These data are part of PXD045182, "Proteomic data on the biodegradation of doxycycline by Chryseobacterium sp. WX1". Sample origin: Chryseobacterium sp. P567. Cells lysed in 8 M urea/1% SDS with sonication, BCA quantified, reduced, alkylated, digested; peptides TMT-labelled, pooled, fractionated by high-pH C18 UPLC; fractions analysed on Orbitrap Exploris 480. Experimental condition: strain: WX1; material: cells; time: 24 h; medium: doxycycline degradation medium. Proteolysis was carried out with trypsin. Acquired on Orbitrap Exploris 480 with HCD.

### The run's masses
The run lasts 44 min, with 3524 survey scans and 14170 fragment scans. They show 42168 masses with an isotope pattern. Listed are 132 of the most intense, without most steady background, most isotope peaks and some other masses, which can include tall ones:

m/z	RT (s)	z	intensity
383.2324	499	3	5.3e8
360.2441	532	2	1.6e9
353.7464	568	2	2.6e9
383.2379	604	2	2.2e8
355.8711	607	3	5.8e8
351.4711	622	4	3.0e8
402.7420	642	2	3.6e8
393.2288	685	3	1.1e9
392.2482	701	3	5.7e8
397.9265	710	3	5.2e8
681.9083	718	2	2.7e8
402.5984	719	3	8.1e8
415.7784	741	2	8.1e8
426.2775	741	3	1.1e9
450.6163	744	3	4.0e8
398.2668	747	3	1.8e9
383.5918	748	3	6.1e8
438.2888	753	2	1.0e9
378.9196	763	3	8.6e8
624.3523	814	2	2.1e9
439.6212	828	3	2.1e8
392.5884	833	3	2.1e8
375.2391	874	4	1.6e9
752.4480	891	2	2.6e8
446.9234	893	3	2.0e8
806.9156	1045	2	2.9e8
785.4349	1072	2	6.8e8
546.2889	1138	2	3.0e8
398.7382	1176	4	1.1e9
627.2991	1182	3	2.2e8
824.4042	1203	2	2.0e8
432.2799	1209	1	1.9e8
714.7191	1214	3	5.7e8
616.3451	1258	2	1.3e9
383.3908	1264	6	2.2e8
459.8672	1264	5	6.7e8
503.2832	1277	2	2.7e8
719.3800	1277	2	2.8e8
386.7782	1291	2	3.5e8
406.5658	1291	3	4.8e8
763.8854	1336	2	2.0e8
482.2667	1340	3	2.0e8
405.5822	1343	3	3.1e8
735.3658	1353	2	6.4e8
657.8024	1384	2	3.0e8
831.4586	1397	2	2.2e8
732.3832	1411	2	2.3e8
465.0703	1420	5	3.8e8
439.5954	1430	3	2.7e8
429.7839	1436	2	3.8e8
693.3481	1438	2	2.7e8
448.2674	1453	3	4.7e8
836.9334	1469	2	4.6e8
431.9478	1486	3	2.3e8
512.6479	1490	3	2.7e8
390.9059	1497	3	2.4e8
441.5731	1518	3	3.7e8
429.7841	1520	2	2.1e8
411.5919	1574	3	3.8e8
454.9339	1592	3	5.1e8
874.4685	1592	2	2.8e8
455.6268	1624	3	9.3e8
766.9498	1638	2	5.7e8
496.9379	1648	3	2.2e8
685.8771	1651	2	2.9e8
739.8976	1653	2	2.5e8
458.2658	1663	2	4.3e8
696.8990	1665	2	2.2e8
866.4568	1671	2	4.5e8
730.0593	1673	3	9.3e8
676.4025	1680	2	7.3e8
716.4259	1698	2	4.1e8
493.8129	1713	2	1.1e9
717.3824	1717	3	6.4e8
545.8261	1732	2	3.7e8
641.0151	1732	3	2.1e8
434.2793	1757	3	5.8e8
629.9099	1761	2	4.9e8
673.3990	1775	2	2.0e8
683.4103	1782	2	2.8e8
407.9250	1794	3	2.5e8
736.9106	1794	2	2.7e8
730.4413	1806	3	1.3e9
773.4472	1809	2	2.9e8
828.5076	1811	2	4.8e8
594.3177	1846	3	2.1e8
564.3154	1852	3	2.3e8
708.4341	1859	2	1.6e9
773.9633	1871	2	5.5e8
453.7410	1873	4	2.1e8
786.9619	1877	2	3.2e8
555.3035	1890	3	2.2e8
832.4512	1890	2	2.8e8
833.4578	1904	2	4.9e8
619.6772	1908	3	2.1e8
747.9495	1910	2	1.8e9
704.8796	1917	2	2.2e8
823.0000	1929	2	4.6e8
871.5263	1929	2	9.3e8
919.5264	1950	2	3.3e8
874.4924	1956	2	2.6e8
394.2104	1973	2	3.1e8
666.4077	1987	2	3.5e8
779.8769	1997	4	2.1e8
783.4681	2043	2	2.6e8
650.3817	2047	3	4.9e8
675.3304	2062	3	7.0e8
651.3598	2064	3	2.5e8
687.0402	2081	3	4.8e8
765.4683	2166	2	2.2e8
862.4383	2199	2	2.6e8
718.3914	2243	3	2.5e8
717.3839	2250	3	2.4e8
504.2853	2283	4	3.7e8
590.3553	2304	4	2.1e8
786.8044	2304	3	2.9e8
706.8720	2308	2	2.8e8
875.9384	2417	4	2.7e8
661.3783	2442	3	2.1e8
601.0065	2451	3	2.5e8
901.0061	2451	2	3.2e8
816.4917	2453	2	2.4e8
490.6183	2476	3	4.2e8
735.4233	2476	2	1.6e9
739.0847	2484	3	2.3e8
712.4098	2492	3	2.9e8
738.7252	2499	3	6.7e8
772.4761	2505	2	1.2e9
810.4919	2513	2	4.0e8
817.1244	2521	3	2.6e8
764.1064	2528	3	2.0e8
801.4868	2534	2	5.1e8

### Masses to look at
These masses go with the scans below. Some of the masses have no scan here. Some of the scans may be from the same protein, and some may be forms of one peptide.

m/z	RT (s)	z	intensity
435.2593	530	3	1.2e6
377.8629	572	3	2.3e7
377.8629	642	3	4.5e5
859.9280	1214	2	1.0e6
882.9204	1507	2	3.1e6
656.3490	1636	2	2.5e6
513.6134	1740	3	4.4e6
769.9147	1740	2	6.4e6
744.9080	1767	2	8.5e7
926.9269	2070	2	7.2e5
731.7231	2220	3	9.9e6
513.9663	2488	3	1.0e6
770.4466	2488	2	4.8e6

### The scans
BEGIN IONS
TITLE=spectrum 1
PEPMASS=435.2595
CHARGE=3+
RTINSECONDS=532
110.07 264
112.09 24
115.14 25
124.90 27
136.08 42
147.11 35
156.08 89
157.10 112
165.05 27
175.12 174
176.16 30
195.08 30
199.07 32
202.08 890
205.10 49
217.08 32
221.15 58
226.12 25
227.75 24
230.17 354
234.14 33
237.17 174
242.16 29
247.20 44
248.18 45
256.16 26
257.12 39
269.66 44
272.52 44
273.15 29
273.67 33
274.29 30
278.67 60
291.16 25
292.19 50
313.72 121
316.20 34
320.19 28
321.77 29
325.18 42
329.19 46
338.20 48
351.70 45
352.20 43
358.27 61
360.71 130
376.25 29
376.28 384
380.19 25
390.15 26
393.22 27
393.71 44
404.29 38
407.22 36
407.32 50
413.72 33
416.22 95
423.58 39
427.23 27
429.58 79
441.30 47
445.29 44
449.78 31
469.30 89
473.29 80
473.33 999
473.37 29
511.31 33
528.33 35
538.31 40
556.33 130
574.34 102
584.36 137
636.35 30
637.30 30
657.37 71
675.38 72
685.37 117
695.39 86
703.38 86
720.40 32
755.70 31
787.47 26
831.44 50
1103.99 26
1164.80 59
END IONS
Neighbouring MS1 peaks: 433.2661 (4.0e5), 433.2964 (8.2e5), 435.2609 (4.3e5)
Peak annotations: 230.17 (whole tag), 237.17 (y2++), 278.67 (b3-H2O++), 352.20 (b4++), 358.27 (y1-H2O), 376.28 (y1), 407.22 (b5-H2O++), 416.22 (b5++), 429.58 (p-NH3+++), 445.29 (b2), 473.33 (y2), 556.33 (b3-H2O), 574.34 (b3), 584.36 (y3-NH3), 675.38 (a4), 685.37 (b4-H2O), 703.38 (b4), 831.44 (b5)
Proposed peptide: K(+229.16)SEEQPK(+229.16) (about even, 50%); (+229.16)-KSEEQPK(+229.16) (less likely, 15%)
From: Dihydrolipoamide acetyltransferase component of pyruvate dehydrogenase complex (EU348_21620, A0A411DTF4, Chryseobacterium indologenes), if the peptide is right

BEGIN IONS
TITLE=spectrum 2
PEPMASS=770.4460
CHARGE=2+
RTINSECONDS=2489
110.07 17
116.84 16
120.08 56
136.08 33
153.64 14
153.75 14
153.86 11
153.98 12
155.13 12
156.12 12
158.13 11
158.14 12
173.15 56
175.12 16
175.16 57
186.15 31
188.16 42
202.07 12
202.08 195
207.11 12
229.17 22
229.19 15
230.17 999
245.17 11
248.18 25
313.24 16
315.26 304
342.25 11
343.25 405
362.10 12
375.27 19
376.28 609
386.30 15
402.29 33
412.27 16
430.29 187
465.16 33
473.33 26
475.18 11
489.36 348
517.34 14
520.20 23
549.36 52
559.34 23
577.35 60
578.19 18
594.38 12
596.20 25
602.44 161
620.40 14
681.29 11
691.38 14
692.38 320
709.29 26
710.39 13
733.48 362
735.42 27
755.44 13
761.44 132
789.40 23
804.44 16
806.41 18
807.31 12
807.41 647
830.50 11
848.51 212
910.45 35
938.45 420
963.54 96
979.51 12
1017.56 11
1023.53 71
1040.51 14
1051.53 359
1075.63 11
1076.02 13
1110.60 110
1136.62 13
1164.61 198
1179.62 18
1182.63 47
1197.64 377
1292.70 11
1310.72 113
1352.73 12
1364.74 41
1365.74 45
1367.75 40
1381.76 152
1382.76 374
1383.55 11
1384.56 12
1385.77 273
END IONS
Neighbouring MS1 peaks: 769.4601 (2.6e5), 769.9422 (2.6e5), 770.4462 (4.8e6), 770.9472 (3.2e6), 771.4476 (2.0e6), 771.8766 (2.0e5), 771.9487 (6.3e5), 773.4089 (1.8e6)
Peak annotations: 120.08 (immonium F), 230.17 (whole tag), 315.26 (a1), 343.25 (b1), 362.10 (internal N(+0.98)DM), 376.28 (y1), 402.29 (a2), 412.27 (b2-H2O), 430.29 (b2), 465.16 (internal SFN(+0.98)D), 475.18 (internal N(+0.98)DMI), 489.36 (y2), 549.36 (a3), 559.34 (b3-H2O), 577.35 (b3), 602.44 (y3), 692.38 (b4), 733.48 (y4), 761.44 (p-H2O++), 789.40 (b5-H2O), 807.41 (b5), 830.50 (y5-H2O), 848.51 (y5), 910.45 (a6), 938.45 (b6), 963.54 (y6), 1023.53 (a7), 1051.53 (b7), 1110.60 (y7), 1136.62 (a8), 1164.61 (b8), 1179.62 (y8-H2O), 1197.64 (y8)
Proposed peptide: (+229.16)-ISFN(+0.98)DMIIK(+229.16) (almost certain, 99%)
From: Dihydrolipoamide acetyltransferase component of pyruvate dehydrogenase complex (EU348_21620, A0A411DTF4, Chryseobacterium indologenes)

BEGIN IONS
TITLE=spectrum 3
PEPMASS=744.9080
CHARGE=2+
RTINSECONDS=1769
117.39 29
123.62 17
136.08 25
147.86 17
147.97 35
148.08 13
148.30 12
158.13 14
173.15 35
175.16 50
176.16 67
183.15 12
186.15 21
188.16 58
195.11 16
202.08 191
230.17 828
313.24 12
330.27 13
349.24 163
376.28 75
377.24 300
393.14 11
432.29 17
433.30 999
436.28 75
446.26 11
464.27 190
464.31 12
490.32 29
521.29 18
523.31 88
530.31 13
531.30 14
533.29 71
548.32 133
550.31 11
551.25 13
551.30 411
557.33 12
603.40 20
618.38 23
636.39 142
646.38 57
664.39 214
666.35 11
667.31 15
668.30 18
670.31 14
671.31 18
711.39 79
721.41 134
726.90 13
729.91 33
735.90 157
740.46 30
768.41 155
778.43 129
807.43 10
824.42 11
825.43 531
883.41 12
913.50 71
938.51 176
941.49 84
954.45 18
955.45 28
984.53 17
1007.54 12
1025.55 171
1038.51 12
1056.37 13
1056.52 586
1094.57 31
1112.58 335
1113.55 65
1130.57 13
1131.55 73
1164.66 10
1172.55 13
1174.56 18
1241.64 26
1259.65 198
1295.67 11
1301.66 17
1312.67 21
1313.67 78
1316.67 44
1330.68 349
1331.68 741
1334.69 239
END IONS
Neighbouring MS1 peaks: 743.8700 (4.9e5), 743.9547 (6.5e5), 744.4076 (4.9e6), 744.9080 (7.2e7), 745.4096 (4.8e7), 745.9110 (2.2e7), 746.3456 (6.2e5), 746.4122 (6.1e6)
Peak annotations: 136.08 (immonium Y), 230.17 (whole tag), 349.24 (a1), 376.28 (y1), 377.24 (b1), 393.14 (internal GGYD), 433.30 (y2), 436.28 (a2), 446.26 (b2-H2O), 464.27 (b2), 523.31 (a3), 530.31 (y3-H2O), 531.30 (y3-NH3), 533.29 (b3-H2O), 548.32 (y3), 551.30 (b3), 636.39 (a4), 646.38 (b4-H2O), 664.39 (b4), 711.39 (y4), 721.41 (b5), 735.90 (p-H2O++), 768.41 (y5), 778.43 (b6), 807.43 (y6-H2O), 825.43 (y6), 913.50 (a7), 938.51 (y7), 941.49 (b7), 1007.54 (y8-H2O), 1025.55 (y8), 1038.51 (b8-H2O), 1056.52 (b8), 1094.57 (y9-H2O), 1112.58 (y9)
Proposed peptide: (+229.16)-FSSIGGYDGK(+229.16) (almost certain, 99%)
From: Type IX secretion system outer membrane channel protein PorV (porV, A0A411DIV8, Chryseobacterium indologenes)

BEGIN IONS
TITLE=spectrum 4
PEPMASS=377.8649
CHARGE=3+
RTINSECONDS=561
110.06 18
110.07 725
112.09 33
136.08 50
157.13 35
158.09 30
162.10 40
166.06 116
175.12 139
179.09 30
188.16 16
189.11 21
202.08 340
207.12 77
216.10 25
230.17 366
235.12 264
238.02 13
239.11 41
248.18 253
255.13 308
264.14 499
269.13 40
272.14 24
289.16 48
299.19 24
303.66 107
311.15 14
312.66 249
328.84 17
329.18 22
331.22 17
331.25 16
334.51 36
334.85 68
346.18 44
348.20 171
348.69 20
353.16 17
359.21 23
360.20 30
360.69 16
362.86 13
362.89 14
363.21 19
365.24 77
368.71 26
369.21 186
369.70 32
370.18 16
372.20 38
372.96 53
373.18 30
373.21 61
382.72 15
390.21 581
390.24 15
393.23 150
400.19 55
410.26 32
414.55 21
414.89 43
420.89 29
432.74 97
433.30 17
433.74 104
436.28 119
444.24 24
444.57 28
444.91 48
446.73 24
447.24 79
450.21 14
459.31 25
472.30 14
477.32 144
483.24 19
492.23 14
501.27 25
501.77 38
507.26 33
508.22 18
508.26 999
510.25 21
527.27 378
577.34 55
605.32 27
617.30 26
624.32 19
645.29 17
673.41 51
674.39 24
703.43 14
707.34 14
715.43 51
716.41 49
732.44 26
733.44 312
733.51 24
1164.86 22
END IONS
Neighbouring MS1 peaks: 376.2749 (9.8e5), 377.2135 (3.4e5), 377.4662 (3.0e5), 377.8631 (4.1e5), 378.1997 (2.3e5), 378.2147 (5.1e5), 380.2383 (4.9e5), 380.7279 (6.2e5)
Peak annotations: 110.07 (immonium H), 112.09 (immonium R-NH3), 136.08 (immonium Y), 158.09 (y1-NH3), 175.12 (y1), 207.12 (internal PH-CO), 216.10 (internal TN), 230.17 (whole tag), 235.12 (internal PH), 239.11 (internal HT), 255.13 (y4-H2O++), 264.14 (y4++), 272.14 (y2-NH3), 289.16 (y2), 303.66 (y5-H2O++), 312.66 (y5++), 353.16 (internal HTN), 365.24 (a1), 372.20 (y3-H2O), 373.18 (y3-NH3), 390.21 (y3), 393.23 (b1), 450.21 (internal PHTN), 508.26 (b2), 510.25 (y4-NH3), 527.27 (y4), 605.32 (b3), 624.32 (y5)
Proposed peptide: (+229.16)-YDPHTNR (highly likely, 85%)
From: DUF4294 domain-containing protein (EU348_21200, A0A411DTA9, Chryseobacterium indologenes)

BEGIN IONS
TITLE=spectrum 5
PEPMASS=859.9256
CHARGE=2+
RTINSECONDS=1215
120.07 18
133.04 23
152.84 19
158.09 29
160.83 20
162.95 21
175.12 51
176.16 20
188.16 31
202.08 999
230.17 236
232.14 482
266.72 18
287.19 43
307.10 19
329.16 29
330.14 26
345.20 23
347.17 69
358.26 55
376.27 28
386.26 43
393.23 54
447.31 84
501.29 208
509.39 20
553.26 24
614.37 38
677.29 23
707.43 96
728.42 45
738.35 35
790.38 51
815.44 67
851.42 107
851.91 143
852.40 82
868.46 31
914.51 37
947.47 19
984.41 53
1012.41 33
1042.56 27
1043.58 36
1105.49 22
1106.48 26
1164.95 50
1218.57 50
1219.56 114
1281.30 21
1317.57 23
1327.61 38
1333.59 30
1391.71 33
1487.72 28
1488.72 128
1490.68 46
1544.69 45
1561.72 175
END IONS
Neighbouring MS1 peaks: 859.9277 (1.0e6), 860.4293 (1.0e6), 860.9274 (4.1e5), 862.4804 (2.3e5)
Peak annotations: 158.09 (y1-NH3), 175.12 (y1), 230.17 (whole tag), 232.14 (y2), 287.19 (b1), 329.16 (y3-H2O), 330.14 (y3-NH3), 347.17 (y3), 358.26 (a2), 386.26 (b2), 501.29 (b3), 614.37 (b4), 677.29 (y7), 728.42 (b5), 815.44 (b6), 851.42 (p-NH3++), 914.51 (b7), 1105.49 (y11), 1218.57 (y12), 1333.59 (y13), 1487.72 (b13)
Proposed peptide: (+229.16)-GVDINSVQGSGEN(+0.98)GR (almost certain, 99%)
From: Dihydrolipoamide acetyltransferase component of pyruvate dehydrogenase complex (EU348_21620, A0A411DTF4, Chryseobacterium indologenes)

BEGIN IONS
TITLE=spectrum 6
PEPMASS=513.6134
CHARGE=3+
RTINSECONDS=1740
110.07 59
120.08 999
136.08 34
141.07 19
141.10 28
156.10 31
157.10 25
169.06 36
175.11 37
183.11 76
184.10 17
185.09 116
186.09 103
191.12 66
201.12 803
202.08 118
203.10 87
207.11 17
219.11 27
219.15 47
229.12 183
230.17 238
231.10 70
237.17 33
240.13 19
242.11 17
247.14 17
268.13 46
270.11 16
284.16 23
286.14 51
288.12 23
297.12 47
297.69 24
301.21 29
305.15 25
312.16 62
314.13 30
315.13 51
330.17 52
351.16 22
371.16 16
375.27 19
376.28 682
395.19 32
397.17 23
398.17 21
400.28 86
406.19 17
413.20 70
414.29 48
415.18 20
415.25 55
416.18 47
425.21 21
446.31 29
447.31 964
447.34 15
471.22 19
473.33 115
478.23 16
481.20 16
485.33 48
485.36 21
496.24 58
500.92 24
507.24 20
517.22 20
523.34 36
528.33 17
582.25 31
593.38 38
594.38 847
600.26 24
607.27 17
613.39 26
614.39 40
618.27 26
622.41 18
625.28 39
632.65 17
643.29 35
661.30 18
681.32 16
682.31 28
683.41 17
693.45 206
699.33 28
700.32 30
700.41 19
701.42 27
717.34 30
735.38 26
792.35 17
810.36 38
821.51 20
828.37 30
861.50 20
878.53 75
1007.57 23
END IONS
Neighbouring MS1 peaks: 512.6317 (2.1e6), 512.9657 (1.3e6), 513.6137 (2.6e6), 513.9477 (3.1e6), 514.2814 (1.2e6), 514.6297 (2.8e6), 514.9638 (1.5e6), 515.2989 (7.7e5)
Peak annotations: 120.08 (immonium F), 175.11 (internal TT-CO), 185.09 (internal TT-H2O), 186.09 (internal GQ), 191.12 (internal FA-CO), 201.12 (a2), 203.10 (internal TT), 219.11 (internal FA), 219.15 (internal VF-CO), 229.12 (b2), 230.17 (whole tag), 231.10 (internal TE), 247.14 (internal VF), 270.11 (internal TEG-H2O), 288.12 (internal TEG), 297.12 (internal EGQ-H2O), 297.69 (y3++), 312.16 (b3-H2O), 315.13 (internal EGQ), 330.17 (b3), 376.28 (y1), 413.20 (b4-H2O), 416.18 (internal TEGQ), 447.31 (y2), 594.38 (y3), 643.29 (b6-H2O), 661.30 (b6), 693.45 (y4), 700.32 (b7-H2O), 821.51 (y5), 828.37 (b8-H2O), 861.50 (y6-NH3), 878.53 (y6), 1007.57 (y7)
Proposed peptide: DLTTTEGQVFAK(+229.16) (almost certain, 99%)
From: DUF4294 domain-containing protein (EU348_21200, A0A411DTA9, Chryseobacterium indologenes)

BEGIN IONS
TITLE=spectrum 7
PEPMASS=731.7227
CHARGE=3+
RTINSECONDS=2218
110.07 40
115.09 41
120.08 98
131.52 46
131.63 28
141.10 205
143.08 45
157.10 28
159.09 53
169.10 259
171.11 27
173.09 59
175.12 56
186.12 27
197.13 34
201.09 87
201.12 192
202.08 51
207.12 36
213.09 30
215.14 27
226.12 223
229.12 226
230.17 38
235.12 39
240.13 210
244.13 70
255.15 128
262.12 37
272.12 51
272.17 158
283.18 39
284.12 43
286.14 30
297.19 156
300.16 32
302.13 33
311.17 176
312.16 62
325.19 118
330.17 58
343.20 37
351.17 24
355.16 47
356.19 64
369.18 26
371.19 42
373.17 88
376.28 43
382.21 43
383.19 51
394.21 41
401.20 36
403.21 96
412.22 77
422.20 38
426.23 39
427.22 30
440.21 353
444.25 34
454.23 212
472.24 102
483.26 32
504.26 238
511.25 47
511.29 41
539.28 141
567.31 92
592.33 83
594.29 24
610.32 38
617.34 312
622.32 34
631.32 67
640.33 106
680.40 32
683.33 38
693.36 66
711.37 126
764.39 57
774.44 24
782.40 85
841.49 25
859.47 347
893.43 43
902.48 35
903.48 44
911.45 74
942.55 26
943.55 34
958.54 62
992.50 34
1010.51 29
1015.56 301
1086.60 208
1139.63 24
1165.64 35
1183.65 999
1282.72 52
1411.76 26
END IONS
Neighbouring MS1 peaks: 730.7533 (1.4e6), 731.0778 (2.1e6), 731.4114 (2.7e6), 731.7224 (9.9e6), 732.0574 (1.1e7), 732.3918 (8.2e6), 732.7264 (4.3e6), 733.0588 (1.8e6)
Peak annotations: 115.09 (internal AA-CO), 141.10 (internal AP-CO), 143.08 (internal AA), 157.10 (internal GV), 169.10 (internal AP), 171.11 (internal VA), 173.09 (a2), 175.12 (y1), 197.13 (internal VP), 201.09 (b2), 201.12 (internal TV), 215.14 (internal IT), 226.12 (internal PAG), 229.12 (internal EV), 240.13 (internal APA), 255.15 (y2-NH3), 272.12 (internal AAE), 272.17 (y2), 284.12 (b3-H2O), 286.14 (internal GVE), 300.16 (internal AEV), 302.13 (b3), 311.17 (internal APAA), 312.16 (internal ETV-H2O), 325.19 (internal VPAG), 330.17 (internal ETV), 371.19 (internal AAEV), 383.19 (b4-H2O), 401.20 (b4), 403.21 (y3), 440.21 (internal PAAAE), 444.25 (a5), 454.23 (b5-H2O), 472.24 (b5), 504.26 (y4), 539.28 (internal PAAAEV), 567.31 (internal PAGVEI), 592.33 (y11++), 617.34 (y5), 622.32 (b7-H2O), 640.33 (b7), 693.36 (b8-H2O), 711.37 (b8), 764.39 (b9-H2O), 782.40 (b9), 859.47 (y7), 893.43 (b10-H2O), 911.45 (b10), 958.54 (y8), 992.50 (b11-H2O), 1010.51 (b11), 1015.56 (y9), 1086.60 (y10), 1165.64 (y11-H2O), 1183.65 (y11), 1282.72 (y12), 1411.76 (y13)
Proposed peptide: AETVAPAAAEVPAGVEIITMPR (almost certain, 99%)
From: Dihydrolipoamide acetyltransferase component of pyruvate dehydrogenase complex (EU348_21620, A0A411DTF4, Chryseobacterium indologenes)

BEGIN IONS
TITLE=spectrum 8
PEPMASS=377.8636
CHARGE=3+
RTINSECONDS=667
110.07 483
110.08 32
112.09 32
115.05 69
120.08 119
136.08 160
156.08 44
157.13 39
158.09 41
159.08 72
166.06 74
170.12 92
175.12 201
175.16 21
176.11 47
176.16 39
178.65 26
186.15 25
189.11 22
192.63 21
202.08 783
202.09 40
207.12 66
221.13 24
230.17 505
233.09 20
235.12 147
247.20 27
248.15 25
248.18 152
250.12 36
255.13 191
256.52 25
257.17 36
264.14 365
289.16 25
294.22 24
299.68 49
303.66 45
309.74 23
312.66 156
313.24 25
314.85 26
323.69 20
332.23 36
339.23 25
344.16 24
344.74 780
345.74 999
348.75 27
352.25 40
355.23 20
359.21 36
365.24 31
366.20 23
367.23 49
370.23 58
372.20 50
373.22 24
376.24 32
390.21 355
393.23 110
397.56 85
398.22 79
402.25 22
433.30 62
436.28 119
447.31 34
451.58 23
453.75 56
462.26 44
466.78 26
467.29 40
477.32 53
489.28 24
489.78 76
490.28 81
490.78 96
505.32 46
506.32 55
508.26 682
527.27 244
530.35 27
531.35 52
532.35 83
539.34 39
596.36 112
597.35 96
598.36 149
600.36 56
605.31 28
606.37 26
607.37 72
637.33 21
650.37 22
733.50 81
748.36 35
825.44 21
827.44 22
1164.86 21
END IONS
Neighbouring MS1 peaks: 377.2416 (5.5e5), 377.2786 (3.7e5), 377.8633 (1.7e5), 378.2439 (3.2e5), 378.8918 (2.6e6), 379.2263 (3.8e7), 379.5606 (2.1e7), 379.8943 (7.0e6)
Same precursor as scan 4, but 2 min later. Recurring here: that scan's b2, b3, y1, y2, y3, y4, y4++ and y5++.
Peak annotations: 110.07 (immonium H), 112.09 (immonium R-NH3), 136.08 (immonium Y), 158.09 (y1-NH3), 175.12 (y1), 230.17 (whole tag), 255.13 (y4-H2O++), 264.14 (y4++), 289.16 (y2), 303.66 (y5-H2O++), 312.66 (y5++), 365.24 (a1), 372.20 (y3-H2O), 390.21 (y3), 393.23 (b1), 508.26 (b2), 527.27 (y4), 605.31 (b3)
Proposed peptide: (+229.16)-YDPHTNR (highly likely, 85%)
From: DUF4294 domain-containing protein (EU348_21200, A0A411DTA9, Chryseobacterium indologenes)

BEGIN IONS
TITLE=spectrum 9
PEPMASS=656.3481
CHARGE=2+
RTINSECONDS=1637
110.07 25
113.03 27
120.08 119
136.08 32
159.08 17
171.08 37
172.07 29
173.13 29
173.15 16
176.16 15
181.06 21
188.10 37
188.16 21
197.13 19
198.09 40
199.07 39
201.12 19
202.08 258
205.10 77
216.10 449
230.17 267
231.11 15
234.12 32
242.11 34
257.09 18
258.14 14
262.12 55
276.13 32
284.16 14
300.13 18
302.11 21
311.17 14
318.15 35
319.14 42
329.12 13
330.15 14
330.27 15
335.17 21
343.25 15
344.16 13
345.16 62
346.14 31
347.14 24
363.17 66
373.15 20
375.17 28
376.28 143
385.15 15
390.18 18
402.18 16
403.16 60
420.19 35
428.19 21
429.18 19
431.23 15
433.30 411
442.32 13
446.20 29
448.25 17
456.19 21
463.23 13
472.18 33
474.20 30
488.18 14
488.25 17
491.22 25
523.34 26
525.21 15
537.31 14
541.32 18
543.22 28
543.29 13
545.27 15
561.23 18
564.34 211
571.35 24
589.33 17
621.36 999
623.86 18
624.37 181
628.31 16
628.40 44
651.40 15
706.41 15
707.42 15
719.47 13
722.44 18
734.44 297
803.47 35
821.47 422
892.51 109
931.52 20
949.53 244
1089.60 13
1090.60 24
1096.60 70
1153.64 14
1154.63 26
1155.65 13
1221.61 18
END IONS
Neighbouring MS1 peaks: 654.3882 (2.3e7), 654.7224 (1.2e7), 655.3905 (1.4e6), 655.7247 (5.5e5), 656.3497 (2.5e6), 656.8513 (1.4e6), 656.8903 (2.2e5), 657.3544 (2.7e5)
Peak annotations: 120.08 (immonium F), 159.08 (internal AS), 173.13 (internal SL-CO), 188.10 (a2), 198.09 (b2-H2O), 199.07 (b2-NH3), 201.12 (internal SL), 205.10 (internal FG), 216.10 (b2), 230.17 (whole tag), 234.12 (internal NF-CO), 258.14 (internal SLG), 262.12 (internal NF), 276.13 (internal FGA), 319.14 (internal NFG), 335.17 (a3), 345.16 (b3-H2O), 346.14 (b3-NH3), 363.17 (b3), 376.28 (y1), 390.18 (internal NFGA), 402.18 (b4-H2O), 403.16 (b4-NH3), 420.19 (b4), 433.30 (y2), 463.23 (a5), 474.20 (b5-NH3), 491.22 (b5), 561.23 (b6-NH3), 564.34 (y3), 621.36 (y4), 734.44 (y5), 803.47 (y6-H2O), 821.47 (y6), 892.51 (y7), 931.52 (y8-H2O), 949.53 (y8), 1096.60 (y9)
Proposed peptide: TNFGASLGMGK(+229.16) (almost certain, 99%)
From: DUF2461 domain-containing protein (EG352_20800, A0AAD0YZ59, Chryseobacterium indologenes)

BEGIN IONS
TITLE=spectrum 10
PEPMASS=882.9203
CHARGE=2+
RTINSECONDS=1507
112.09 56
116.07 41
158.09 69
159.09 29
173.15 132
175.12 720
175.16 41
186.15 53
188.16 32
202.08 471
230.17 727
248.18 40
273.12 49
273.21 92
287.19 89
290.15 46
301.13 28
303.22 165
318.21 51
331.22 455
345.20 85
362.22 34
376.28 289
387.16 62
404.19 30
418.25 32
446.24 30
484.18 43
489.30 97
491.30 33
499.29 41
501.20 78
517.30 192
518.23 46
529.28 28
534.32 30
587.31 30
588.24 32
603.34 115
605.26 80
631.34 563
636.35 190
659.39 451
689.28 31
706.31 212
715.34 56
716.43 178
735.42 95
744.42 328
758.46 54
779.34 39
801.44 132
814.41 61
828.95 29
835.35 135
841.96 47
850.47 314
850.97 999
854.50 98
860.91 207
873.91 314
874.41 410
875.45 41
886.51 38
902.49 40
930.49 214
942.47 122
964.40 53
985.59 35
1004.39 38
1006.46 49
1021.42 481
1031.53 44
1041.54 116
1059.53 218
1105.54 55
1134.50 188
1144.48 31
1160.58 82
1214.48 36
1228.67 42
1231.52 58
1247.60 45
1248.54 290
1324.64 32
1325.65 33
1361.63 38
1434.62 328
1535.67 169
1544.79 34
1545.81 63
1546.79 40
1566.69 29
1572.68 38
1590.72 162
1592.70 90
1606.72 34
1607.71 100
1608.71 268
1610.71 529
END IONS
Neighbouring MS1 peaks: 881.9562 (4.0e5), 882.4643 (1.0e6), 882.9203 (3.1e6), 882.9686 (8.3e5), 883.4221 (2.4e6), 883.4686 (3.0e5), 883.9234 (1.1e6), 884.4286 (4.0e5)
Peak annotations: 112.09 (immonium R-NH3), 158.09 (y1-NH3), 159.09 (immonium W), 175.12 (y1), 230.17 (whole tag), 273.12 (y2-NH3), 290.15 (y2), 301.13 (internal WN), 303.22 (a1), 331.22 (b1), 387.16 (y3-NH3), 404.19 (y3), 489.30 (a2), 499.29 (b2-H2O), 501.20 (y4-NH3), 517.30 (b2), 518.23 (y4), 588.24 (y5-NH3), 603.34 (a3), 605.26 (y5), 631.34 (b3), 689.28 (y6-NH3), 706.31 (y6), 716.43 (a4), 744.42 (b4), 801.44 (b5), 835.35 (y7), 873.91 (p-H2O++), 874.41 (p-NH3++), 902.49 (a6), 930.49 (b6), 964.40 (y8), 1004.39 (y9-NH3), 1021.42 (y9), 1031.53 (a7), 1059.53 (b7), 1134.50 (y10), 1160.58 (b8), 1231.52 (y11-NH3), 1247.60 (b9), 1248.54 (y11), 1434.62 (y12), 1590.72 (b12)
Proposed peptide: (+229.16)-TWNIGEETSNNDR (almost certain, 99%)
From: Type IX secretion system outer membrane channel protein PorV (porV, A0A411DIV8, Chryseobacterium indologenes)

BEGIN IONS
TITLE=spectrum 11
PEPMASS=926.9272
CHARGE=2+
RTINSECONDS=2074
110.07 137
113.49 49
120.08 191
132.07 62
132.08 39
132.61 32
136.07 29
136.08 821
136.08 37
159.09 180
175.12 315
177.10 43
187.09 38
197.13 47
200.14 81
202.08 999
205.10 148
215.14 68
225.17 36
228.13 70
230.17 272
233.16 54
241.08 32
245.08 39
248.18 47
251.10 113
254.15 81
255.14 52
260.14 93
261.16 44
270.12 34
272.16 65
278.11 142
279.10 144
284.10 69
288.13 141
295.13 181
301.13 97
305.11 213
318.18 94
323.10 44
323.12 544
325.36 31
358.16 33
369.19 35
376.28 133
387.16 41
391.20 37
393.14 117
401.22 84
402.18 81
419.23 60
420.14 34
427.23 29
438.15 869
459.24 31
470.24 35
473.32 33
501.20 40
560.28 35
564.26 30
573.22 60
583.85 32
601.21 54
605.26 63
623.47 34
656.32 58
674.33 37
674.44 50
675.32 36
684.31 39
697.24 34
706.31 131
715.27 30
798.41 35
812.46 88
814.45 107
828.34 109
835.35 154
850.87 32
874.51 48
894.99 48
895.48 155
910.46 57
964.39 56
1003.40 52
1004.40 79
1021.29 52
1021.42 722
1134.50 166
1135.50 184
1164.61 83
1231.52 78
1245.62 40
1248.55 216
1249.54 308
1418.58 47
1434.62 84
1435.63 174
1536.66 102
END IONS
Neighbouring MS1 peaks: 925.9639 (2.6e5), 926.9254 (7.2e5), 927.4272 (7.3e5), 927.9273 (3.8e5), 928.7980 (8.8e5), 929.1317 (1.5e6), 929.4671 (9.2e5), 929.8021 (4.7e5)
Compared with scan 10, this peptide measures about 88.01 Da heavier. Shared peaks include scan 10's y5, y6, y7, y8, y9, y10, y11 and y12. Moved by the same mass: scan 10's b1 to 419.23 (b4 here).
Peak annotations: 120.08 (immonium F), 159.09 (immonium W), 175.12 (y1), 177.10 (a2), 187.09 (b2-H2O), 205.10 (b2), 254.15 (internal GLT-H2O), 272.16 (internal GLT), 318.18 (b3), 387.16 (y3-NH3), 401.22 (b4-H2O), 402.18 (internal TWN), 419.23 (b4), 501.20 (y4-NH3), 605.26 (y5), 706.31 (y6), 835.35 (y7), 964.39 (y8), 1003.40 (y9-H2O), 1021.42 (y9), 1134.50 (y10), 1135.50 (y10 iso1), 1231.52 (y11-NH3), 1248.55 (y11), 1249.54 (y11 iso1), 1434.62 (y12)
Proposed peptide: FGLTWNIGEETSNNDR (almost certain, 99%)
From: Type IX secretion system outer membrane channel protein PorV (porV, A0A411DIV8, Chryseobacterium indologenes)

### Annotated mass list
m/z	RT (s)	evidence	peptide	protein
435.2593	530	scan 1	K(+229.16)SEEQPK(+229.16) (uncertain)	Dihydrolipoamide acetyltransferase component of pyruvate dehydrogenase complex (A0A411DTF4), if the peptide is right
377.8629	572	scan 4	(+229.16)-YDPHTNR	DUF4294 domain-containing protein (A0A411DTA9)
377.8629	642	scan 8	(+229.16)-YDPHTNR	DUF4294 domain-containing protein (A0A411DTA9)
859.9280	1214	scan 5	(+229.16)-GVDINSVQGSGEN(+0.98)GR	Dihydrolipoamide acetyltransferase component of pyruvate dehydrogenase complex (A0A411DTF4)
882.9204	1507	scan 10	(+229.16)-TWNIGEETSNNDR	porV
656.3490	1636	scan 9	TNFGASLGMGK(+229.16)	DUF2461 domain-containing protein (A0AAD0YZ59)
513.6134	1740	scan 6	DLTTTEGQVFAK(+229.16)	DUF4294 domain-containing protein (A0A411DTA9)
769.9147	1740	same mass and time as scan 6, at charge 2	DLTTTEGQVFAK(+229.16)	DUF4294 domain-containing protein (A0A411DTA9)
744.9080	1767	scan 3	(+229.16)-FSSIGGYDGK(+229.16)	porV
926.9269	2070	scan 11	FGLTWNIGEETSNNDR	porV
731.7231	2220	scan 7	AETVAPAAAEVPAGVEIITMPR	Dihydrolipoamide acetyltransferase component of pyruvate dehydrogenase complex (A0A411DTF4)
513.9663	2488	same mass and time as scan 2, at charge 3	(+229.16)-ISFN(+0.98)DMIIK(+229.16)	Dihydrolipoamide acetyltransferase component of pyruvate dehydrogenase complex (A0A411DTF4)
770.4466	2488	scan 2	(+229.16)-ISFN(+0.98)DMIIK(+229.16)	Dihydrolipoamide acetyltransferase component of pyruvate dehydrogenase complex (A0A411DTF4)

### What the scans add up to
- Scans 2, 5 and 7: 3 peptides of Dihydrolipoamide acetyltransferase component of pyruvate dehydrogenase complex (EU348_21620, A0A411DTF4, Chryseobacterium indologenes). These scans cover residues 108-129, 258-272 and 360-368 of its 531 residues. Scan 1 may belong here too.
- Scans 3, 10 and 11: 3 peptides of Type IX secretion system outer membrane channel protein PorV (porV, A0A411DIV8, Chryseobacterium indologenes). These scans cover residues 201-210 and 372-387 of its 387 residues.
- Scans 4, 6 and 8: 2 peptides of DUF4294 domain-containing protein (EU348_21200, A0A411DTA9, Chryseobacterium indologenes). These scans cover residues 145-156 and 197-203 of its 234 residues.